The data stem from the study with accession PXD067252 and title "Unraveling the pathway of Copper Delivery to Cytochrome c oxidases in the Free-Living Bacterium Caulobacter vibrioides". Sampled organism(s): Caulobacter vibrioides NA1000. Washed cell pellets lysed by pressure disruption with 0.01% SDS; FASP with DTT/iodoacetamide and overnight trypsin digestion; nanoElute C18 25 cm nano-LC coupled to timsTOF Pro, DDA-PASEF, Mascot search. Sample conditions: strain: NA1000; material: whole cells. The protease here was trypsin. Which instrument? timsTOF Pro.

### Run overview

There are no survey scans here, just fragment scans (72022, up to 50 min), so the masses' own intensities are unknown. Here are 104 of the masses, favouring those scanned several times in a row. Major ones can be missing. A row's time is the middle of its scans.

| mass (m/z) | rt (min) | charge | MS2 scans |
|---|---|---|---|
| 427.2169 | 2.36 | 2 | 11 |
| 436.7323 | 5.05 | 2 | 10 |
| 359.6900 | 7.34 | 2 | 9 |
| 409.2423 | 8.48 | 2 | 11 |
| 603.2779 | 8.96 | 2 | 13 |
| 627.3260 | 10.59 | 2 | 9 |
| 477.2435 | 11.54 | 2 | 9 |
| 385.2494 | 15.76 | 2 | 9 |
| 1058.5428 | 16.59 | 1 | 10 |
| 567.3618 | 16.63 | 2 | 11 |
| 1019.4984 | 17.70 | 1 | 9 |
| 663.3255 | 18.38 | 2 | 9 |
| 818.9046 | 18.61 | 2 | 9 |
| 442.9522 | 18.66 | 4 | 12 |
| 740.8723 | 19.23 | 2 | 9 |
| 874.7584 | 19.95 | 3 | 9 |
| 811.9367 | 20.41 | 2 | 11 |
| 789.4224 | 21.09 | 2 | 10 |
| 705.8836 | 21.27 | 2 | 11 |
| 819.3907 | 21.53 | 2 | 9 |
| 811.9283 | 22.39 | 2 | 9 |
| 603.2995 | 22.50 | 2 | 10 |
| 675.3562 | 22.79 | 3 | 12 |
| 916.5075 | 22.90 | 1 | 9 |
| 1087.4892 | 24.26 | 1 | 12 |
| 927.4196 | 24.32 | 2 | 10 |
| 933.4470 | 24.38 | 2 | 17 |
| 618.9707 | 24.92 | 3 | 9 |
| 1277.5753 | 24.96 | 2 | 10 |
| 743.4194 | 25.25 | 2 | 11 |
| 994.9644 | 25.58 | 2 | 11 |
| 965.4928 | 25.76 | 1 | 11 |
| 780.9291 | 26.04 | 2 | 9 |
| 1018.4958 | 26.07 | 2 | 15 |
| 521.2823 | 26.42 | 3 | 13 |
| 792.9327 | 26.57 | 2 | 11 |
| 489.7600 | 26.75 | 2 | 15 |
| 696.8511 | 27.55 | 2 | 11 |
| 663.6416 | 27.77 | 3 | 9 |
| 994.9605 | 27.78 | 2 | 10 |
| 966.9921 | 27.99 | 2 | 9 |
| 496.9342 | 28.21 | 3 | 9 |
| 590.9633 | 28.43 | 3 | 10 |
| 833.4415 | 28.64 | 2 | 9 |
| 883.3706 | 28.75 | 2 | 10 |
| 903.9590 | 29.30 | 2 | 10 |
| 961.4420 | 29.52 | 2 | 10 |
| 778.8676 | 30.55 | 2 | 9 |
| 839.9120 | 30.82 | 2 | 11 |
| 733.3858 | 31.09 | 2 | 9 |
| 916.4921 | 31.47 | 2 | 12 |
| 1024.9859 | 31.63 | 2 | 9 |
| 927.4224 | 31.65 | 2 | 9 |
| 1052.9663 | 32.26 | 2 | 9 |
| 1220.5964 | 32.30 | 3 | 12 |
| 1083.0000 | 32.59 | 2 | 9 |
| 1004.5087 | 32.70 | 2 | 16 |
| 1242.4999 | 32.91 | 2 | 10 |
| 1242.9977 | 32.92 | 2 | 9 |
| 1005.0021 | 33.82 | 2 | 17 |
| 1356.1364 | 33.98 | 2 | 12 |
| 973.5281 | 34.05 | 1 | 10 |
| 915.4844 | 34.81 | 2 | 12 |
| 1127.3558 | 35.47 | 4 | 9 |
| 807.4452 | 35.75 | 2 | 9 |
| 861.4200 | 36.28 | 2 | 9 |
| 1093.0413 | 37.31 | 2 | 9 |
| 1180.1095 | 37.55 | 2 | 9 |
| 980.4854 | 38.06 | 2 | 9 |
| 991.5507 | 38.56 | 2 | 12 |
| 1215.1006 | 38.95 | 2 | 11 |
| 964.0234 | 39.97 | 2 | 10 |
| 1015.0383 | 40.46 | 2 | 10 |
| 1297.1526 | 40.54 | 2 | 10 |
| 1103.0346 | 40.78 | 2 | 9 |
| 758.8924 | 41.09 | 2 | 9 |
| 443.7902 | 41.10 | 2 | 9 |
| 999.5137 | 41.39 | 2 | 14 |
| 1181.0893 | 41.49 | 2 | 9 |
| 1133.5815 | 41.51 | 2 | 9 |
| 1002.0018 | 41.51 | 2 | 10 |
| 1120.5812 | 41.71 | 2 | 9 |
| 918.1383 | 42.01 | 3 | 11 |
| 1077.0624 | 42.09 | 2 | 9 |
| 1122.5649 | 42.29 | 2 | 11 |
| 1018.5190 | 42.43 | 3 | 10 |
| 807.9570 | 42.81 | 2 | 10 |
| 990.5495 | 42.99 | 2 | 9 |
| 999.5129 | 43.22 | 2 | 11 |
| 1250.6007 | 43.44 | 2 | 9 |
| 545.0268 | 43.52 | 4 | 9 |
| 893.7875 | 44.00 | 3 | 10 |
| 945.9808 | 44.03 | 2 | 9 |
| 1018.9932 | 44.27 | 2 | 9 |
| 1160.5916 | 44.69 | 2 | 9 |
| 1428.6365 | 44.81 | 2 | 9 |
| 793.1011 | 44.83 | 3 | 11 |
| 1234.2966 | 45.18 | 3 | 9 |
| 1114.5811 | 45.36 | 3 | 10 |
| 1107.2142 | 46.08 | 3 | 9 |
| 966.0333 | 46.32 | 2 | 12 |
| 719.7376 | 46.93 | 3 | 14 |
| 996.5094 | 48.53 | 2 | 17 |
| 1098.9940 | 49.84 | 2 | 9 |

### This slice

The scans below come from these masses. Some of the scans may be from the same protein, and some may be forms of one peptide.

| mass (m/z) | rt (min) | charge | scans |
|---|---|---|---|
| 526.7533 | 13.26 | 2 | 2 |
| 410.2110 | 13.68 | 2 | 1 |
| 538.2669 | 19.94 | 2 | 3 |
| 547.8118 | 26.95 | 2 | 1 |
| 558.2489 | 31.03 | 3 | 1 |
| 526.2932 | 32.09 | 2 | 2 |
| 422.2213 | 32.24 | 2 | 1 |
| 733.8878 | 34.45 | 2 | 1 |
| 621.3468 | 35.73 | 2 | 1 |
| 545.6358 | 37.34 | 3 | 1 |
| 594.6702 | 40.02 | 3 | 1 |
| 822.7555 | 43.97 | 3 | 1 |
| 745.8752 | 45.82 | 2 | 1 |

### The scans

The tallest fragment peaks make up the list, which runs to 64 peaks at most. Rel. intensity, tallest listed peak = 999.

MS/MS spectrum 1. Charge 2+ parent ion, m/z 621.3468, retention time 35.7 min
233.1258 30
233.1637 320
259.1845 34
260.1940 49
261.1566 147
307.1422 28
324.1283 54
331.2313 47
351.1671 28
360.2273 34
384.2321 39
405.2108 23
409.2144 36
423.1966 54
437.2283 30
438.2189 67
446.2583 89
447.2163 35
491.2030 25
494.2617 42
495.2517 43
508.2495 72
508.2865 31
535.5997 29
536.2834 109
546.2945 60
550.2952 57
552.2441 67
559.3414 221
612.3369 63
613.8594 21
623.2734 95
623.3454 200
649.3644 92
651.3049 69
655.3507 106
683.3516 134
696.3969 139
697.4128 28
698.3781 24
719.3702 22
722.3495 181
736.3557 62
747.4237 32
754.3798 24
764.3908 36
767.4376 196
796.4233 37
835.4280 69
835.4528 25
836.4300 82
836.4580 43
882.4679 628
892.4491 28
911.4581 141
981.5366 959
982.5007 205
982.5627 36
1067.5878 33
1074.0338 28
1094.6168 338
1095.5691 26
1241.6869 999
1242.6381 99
Candidates, best first:
#1 FLVDAHIDAIK (high, 99%)
Protein: Hpt domain-containing protein (CCNA_01278, A0A0H3C6Y4)
What each peak is: 233.16 (a2); 260.19 (y2); 261.16 (b2); 324.13 (internal DAH); 331.23 (y3); 360.23 (b3); 423.20 (internal VDAH); 446.26 (y4); 546.29 (b5); 559.34 (y5); 612.34 (precursor-H2O(2+)); 655.35 (a6); 683.35 (b6); 696.40 (y6); 767.44 (y7); 796.42 (b7); 882.47 (y8); 911.46 (b8); 981.54 (y9); 982.50 (b9); 1067.59 (a10); 1094.62 (y10); 1095.57 (b10); 1241.69 (precursor)

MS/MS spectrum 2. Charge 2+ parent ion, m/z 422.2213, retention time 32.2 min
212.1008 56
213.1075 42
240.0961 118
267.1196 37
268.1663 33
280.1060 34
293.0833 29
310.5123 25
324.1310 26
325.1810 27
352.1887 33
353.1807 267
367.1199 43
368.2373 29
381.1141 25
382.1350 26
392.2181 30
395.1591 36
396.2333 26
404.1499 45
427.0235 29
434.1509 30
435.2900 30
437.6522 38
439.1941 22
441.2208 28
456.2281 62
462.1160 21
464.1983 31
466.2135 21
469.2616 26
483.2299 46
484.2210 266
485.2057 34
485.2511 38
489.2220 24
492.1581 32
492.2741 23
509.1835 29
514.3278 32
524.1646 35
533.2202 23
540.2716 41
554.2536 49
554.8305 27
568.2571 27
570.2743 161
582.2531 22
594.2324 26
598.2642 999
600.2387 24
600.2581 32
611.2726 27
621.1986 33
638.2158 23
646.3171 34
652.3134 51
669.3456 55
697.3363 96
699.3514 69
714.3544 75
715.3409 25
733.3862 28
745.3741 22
Candidates, best first: unassigned

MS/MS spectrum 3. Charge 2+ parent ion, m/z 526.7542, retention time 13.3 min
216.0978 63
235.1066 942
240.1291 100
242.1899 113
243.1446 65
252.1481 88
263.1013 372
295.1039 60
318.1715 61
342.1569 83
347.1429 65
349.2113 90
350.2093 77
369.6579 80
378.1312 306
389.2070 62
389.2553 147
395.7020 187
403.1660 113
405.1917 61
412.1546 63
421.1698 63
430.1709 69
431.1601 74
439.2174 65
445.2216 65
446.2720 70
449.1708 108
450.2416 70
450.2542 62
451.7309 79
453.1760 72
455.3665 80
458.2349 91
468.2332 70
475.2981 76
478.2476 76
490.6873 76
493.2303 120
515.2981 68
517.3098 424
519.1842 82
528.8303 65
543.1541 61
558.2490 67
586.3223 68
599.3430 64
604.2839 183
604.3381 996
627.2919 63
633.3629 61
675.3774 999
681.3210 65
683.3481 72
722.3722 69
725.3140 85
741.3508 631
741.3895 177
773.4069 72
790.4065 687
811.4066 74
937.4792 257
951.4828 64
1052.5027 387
Candidates, best first: no confident match

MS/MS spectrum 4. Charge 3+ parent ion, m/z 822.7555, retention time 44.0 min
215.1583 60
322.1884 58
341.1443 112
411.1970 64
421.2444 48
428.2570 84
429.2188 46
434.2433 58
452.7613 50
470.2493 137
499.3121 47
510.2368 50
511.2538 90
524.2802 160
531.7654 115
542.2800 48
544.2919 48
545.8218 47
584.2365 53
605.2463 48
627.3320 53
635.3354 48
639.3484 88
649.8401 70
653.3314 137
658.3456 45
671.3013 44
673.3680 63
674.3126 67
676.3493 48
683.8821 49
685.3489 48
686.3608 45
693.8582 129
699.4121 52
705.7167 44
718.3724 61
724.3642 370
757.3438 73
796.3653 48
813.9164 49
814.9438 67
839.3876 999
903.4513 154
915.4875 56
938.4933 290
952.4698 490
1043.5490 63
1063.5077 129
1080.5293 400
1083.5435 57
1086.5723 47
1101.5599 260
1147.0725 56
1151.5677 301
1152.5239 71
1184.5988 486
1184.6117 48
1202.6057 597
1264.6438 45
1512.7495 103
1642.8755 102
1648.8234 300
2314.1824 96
Candidates, best first:
#1 DALKPQDGLYTLAQLDAETTFR (high, 99%)
Protein: D-mannonate oxidoreductase (CCNA_01554, A0A0H3C9R1)
What each peak is: 322.19 (y2); 341.14 (internal PQD); 411.20 (y7-H2O(2+)); 428.26 (b4); 511.25 (internal PQDGL); 524.28 (y4); 531.77 (y9-H2O(2+)); 542.28 (b10-H2O(2+)); 649.84 (b12-NH3(2+)); 653.33 (y5); 658.35 (b12(2+)); 674.31 (internal PQDGLY); 685.35 (b13-NH3(2+)); 693.86 (b13(2+)); 724.36 (y6); 839.39 (y7); 938.49 (b9); 952.47 (y8); 1063.51 (y9-NH3); 1080.53 (y9); 1083.54 (b10-H2O); 1101.56 (b10); 1151.57 (y10); 1184.60 (b11-H2O); 1202.61 (b11); 1264.64 (y11)

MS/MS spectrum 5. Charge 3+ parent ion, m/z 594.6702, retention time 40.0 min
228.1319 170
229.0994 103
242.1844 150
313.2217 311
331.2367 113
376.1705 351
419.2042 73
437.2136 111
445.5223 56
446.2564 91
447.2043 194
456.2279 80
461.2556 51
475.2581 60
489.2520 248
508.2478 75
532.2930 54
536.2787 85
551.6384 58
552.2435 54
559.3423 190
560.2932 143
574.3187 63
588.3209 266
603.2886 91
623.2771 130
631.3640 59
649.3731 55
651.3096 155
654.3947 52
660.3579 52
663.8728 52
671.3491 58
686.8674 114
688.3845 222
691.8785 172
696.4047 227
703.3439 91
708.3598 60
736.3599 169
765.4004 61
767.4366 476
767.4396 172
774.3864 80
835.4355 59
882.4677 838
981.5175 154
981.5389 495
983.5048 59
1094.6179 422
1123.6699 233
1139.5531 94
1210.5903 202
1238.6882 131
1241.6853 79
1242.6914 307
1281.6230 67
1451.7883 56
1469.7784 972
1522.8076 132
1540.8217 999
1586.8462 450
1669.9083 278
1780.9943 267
Relative to scan 1, the neutral mass is about 540.31 Da heavier. Shared peaks include that scan's y3, y4, y5, y6, y7, y8, y9 and y10. Shifted by that mass: scan 1's b8 to 1451.79 (b13 here), b9 to 1522.81 (b14 here).
Candidates, best first:
#1 LKAPMFLVDAHIDAIK (high, 99%)
Protein: Hpt domain-containing protein (CCNA_01278, A0A0H3C6Y4)
What each peak is: 229.10 (internal PM); 242.18 (b2); 313.22 (b3); 331.24 (y3); 376.17 (internal PMF); 437.21 (internal DAHI); 446.26 (y4); 447.20 (internal APMF); 475.26 (internal FLVD); 489.25 (internal PMFL); 559.34 (y5); 588.32 (internal PMFLV); 660.36 (b12-NH3(2+)); 671.35 (b6-NH3); 686.87 (y12(2+)); 688.38 (b6); 696.40 (y6); 703.34 (internal PMFLVD); 767.44 (y7); 882.47 (y8); 981.54 (y9); 1094.62 (y10); 1241.69 (y11); 1451.79 (b13); 1469.78 (y13); 1522.81 (b14); 1540.82 (y14)

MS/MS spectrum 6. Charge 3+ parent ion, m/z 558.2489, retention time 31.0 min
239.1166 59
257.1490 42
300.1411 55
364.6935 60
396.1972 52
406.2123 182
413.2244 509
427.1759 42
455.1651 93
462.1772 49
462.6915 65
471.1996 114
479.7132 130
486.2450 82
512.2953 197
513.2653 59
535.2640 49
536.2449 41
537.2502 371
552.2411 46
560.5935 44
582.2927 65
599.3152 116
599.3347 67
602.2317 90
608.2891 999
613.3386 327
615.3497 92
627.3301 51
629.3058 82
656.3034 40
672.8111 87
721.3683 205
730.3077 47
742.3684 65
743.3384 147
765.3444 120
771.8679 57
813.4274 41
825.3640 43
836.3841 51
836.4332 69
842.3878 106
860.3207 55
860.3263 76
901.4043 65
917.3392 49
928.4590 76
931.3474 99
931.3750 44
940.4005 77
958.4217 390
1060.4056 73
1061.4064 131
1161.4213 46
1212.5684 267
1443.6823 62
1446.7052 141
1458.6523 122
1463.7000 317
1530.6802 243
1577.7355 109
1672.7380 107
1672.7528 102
Candidates, best first:
#1 [Acetyl]-TADMHFDAETVTHR (high, 99%)
Protein: S-adenosylmethionine-dependent methyltransferase (CCNA_00065, A0A0H3C5V4)
What each peak is: 396.20 (y3-NH3); 413.22 (y3); 471.20 (internal HFDA); 512.30 (y4); 552.24 (precursor-H2O(3+)); 613.34 (y5); 765.34 (y13(2+)); 813.43 (y7); 860.33 (b7); 928.46 (y8); 931.38 (b8); 1060.41 (b9); 1212.57 (y10); 1458.65 (y12); 1672.74 (precursor)

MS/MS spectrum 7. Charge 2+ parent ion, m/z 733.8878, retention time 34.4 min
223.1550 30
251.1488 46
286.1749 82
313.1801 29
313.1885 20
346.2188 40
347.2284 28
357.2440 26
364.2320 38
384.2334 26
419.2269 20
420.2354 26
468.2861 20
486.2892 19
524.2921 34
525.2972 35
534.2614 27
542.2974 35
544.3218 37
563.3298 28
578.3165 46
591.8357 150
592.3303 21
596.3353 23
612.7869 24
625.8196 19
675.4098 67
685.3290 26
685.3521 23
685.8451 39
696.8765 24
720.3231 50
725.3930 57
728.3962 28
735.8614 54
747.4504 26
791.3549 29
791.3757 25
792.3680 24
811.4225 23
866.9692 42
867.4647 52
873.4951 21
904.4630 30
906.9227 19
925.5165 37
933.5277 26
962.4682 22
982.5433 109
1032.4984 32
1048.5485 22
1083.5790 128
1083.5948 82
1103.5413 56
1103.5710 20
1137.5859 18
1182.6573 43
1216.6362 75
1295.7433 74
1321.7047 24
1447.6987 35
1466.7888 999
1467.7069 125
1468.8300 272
Candidates, best first:
#1 HLLAQIAWDGSQK (high, 99%)
Protein: D-mannonate oxidoreductase (CCNA_01554, A0A0H3C9R1)
What each peak is: 223.16 (a2); 251.15 (b2); 346.22 (b3-H2O); 364.23 (b3); 419.23 (y4); 534.26 (y5); 563.33 (b5); 720.32 (y6); 747.45 (b7); 791.38 (y7); 904.46 (y8); 933.53 (b8); 1032.50 (y9); 1048.55 (b9); 1103.54 (y10); 1216.64 (y11)

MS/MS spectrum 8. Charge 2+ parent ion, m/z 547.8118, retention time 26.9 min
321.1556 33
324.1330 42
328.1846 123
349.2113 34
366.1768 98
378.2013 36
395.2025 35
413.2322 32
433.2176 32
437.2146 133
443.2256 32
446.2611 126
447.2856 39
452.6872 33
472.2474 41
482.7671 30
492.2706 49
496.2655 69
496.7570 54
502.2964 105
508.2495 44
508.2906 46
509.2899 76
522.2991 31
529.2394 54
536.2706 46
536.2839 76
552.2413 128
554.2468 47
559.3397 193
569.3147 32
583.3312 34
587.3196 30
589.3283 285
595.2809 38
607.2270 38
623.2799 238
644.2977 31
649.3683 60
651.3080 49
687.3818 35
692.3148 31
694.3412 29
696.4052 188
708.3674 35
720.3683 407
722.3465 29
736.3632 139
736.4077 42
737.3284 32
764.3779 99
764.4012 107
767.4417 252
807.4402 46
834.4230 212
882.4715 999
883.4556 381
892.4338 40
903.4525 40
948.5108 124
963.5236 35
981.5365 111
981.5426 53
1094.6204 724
Against scan 1, this peptide measures about 147.07 Da lighter. The peaks in common include scan 1's y4, y5, y6, y7, y8 and y9. Moved by the same mass: scan 1's b6 to 536.28 (b5 here), b7 to 649.37 (b6 here), b8 to 764.40 (b7 here), b10 to 948.51 (b9 here).
Candidates, best first:
#1 LVDAHIDAIK (high, 99%)
Protein: Hpt domain-containing protein (CCNA_01278, A0A0H3C6Y4)
What each peak is: 324.13 (internal DAH); 328.18 (b3); 366.18 (internal HID); 437.21 (internal DAHI); 446.26 (y4); 508.29 (a5); 536.28 (b5); 559.34 (y5); 649.37 (b6); 696.41 (y6); 764.40 (b7); 767.44 (y7); 882.47 (y8); 948.51 (b9); 963.52 (y9-H2O); 981.54 (y9); 1094.62 (precursor)

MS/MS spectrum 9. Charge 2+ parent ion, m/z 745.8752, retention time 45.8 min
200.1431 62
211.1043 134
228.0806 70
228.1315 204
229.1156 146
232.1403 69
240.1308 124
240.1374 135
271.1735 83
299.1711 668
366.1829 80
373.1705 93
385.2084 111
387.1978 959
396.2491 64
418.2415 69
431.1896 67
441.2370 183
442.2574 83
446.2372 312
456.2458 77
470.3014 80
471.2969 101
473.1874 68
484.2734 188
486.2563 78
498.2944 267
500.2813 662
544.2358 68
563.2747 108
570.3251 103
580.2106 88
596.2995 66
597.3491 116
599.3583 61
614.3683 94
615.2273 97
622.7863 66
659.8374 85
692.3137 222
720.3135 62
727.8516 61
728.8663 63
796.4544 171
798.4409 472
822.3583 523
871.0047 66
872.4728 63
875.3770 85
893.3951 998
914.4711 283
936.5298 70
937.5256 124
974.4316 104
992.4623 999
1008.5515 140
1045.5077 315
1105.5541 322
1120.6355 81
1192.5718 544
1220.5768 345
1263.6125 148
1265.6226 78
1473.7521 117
Candidates, best first:
#1 NLAFMDWLLPDR (high, 99%)
Protein: S-adenosylmethionine-dependent methyltransferase (CCNA_00065, A0A0H3C5V4)
What each peak is: 211.10 (b2-NH3); 228.13 (b2); 271.17 (a3); 299.17 (b3); 387.20 (y3); 418.24 (a4); 446.24 (b4); 500.28 (y4); 692.31 (b6); 914.47 (y7); 974.43 (b8-NH3); 1045.51 (y8); 1192.57 (y9); 1263.61 (y10)

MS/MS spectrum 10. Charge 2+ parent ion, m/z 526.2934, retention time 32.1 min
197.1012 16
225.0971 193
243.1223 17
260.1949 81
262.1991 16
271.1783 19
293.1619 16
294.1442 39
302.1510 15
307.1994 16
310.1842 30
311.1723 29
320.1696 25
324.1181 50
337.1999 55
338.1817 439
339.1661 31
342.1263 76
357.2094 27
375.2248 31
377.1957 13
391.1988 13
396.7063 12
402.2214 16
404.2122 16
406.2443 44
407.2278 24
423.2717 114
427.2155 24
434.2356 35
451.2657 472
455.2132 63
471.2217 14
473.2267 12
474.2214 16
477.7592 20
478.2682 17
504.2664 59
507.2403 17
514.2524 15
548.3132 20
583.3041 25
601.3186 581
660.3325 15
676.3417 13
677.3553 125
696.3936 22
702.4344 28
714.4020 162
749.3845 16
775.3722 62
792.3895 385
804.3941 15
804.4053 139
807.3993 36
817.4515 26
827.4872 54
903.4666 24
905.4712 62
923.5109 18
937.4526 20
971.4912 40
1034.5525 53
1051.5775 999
Candidates, best first: not identified

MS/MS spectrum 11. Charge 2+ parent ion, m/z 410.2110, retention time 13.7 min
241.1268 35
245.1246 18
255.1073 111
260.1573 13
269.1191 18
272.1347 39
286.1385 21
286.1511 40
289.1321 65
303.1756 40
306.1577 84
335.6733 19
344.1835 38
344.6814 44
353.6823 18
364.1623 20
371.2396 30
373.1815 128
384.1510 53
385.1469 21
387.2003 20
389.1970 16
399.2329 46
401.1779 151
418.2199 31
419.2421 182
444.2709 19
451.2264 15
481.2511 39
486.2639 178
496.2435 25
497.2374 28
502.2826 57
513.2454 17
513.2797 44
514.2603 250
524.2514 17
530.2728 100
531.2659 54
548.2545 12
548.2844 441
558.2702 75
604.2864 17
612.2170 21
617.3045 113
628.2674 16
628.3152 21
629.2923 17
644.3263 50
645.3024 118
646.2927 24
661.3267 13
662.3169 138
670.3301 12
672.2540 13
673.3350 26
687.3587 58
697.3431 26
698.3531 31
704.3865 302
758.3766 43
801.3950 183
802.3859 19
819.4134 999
Candidates, best first: no confident match

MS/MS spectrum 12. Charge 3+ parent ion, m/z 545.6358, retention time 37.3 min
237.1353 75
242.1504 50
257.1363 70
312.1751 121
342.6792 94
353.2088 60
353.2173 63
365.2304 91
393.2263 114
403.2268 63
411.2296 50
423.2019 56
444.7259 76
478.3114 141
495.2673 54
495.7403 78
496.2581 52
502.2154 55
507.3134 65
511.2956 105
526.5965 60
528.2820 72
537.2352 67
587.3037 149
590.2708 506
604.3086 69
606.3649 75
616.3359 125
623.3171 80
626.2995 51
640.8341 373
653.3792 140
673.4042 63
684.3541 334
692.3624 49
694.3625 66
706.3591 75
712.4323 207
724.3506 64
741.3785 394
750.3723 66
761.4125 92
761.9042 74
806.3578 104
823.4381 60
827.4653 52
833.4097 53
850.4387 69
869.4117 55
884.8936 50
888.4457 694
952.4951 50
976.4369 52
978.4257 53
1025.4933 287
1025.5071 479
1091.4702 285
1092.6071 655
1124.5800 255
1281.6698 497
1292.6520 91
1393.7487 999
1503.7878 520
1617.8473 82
Candidates, best first:
#1 LQIGVVHFGPGAFHR (high, 99%)
Protein: D-mannonate oxidoreductase (CCNA_01554, A0A0H3C9R1)
What each peak is: 237.14 (internal VH); 242.15 (b2); 257.14 (y4-NH3(2+)); 312.18 (y2); 342.68 (y6(2+)); 365.23 (b7-H2O(2+)); 393.23 (internal GVVH); 444.73 (y8(2+)); 587.30 (y5); 640.83 (y12(2+)); 684.35 (y6); 724.35 (y7-NH3); 741.38 (y7); 761.41 (y14(2+)); 888.45 (y8); 1025.51 (y9); 1124.58 (y10); 1393.75 (y13)

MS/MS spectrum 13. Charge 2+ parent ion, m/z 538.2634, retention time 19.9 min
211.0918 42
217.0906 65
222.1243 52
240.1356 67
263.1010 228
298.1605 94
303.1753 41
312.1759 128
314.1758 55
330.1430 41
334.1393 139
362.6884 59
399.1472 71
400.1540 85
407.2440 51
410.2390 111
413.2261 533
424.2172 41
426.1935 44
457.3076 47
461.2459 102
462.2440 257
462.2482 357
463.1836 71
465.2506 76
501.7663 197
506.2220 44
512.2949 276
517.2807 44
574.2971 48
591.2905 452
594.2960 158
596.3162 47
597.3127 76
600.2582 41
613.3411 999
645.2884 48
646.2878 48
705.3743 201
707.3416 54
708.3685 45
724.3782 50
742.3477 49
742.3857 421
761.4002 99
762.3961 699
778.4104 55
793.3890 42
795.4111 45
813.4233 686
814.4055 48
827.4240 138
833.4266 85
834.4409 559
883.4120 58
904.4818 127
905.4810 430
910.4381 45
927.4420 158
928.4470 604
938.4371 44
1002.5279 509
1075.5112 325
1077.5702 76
Against scan 6, this peptide measures about 597.21 Da lighter. Shared peaks include that scan's y3, y4, y5, y7 and y8. Shifted by that mass: scan 6's b9 to 463.18 (b4 here).
Candidates, best first:
#1 FDAETVTHR (high, 99%)
Protein: S-adenosylmethionine-dependent methyltransferase (CCNA_00065, A0A0H3C5V4)
What each peak is: 263.10 (b2); 312.18 (y2); 334.14 (b3); 362.69 (y6-H2O(2+)); 413.23 (y3); 463.18 (b4); 512.29 (y4); 596.32 (y5-NH3); 613.34 (y5); 645.29 (b6-H2O); 724.38 (y6-H2O); 742.39 (y6); 795.41 (y7-H2O); 813.42 (y7); 910.44 (y8-H2O); 928.45 (y8); 1075.51 (precursor)

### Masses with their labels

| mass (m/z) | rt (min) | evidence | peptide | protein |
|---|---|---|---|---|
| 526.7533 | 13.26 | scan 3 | unknown | - |
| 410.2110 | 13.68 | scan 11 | unknown | - |
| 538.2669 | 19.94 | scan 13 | FDAETVTHR | S-adenosylmethionine-dependent methyltransferase (A0A0H3C5V4) |
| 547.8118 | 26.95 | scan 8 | LVDAHIDAIK | Hpt domain-containing protein (A0A0H3C6Y4) |
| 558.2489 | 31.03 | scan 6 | [Acetyl]-TADMHFDAETVTHR | S-adenosylmethionine-dependent methyltransferase (A0A0H3C5V4) |
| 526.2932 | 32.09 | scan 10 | unknown | - |
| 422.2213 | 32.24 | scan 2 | unknown | - |
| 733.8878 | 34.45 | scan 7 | HLLAQIAWDGSQK | D-mannonate oxidoreductase (A0A0H3C9R1) |
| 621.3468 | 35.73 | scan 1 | FLVDAHIDAIK | Hpt domain-containing protein (A0A0H3C6Y4) |
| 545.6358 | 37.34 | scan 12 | LQIGVVHFGPGAFHR | D-mannonate oxidoreductase (A0A0H3C9R1) |
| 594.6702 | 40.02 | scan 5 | LKAPMFLVDAHIDAIK | Hpt domain-containing protein (A0A0H3C6Y4) |
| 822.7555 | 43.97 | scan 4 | DALKPQDGLYTLAQLDAETTFR | D-mannonate oxidoreductase (A0A0H3C9R1) |
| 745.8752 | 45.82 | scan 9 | NLAFMDWLLPDR | S-adenosylmethionine-dependent methyltransferase (A0A0H3C5V4) |

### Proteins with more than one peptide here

- Scans 1, 5 and 8: 3 peptides of Hpt domain-containing protein (CCNA_01278, A0A0H3C6Y4). These scans cover residues 113-128 of its 162 residues.
- Scans 4, 7 and 12: 3 peptides of D-mannonate oxidoreductase (CCNA_01554, A0A0H3C9R1). These scans cover residues 35-49, 80-101 and 372-384 of its 482 residues.
- Scans 6, 9 and 13: 3 peptides of S-adenosylmethionine-dependent methyltransferase (CCNA_00065, A0A0H3C5V4). These scans cover residues 2-15 and 104-115 of its 257 residues.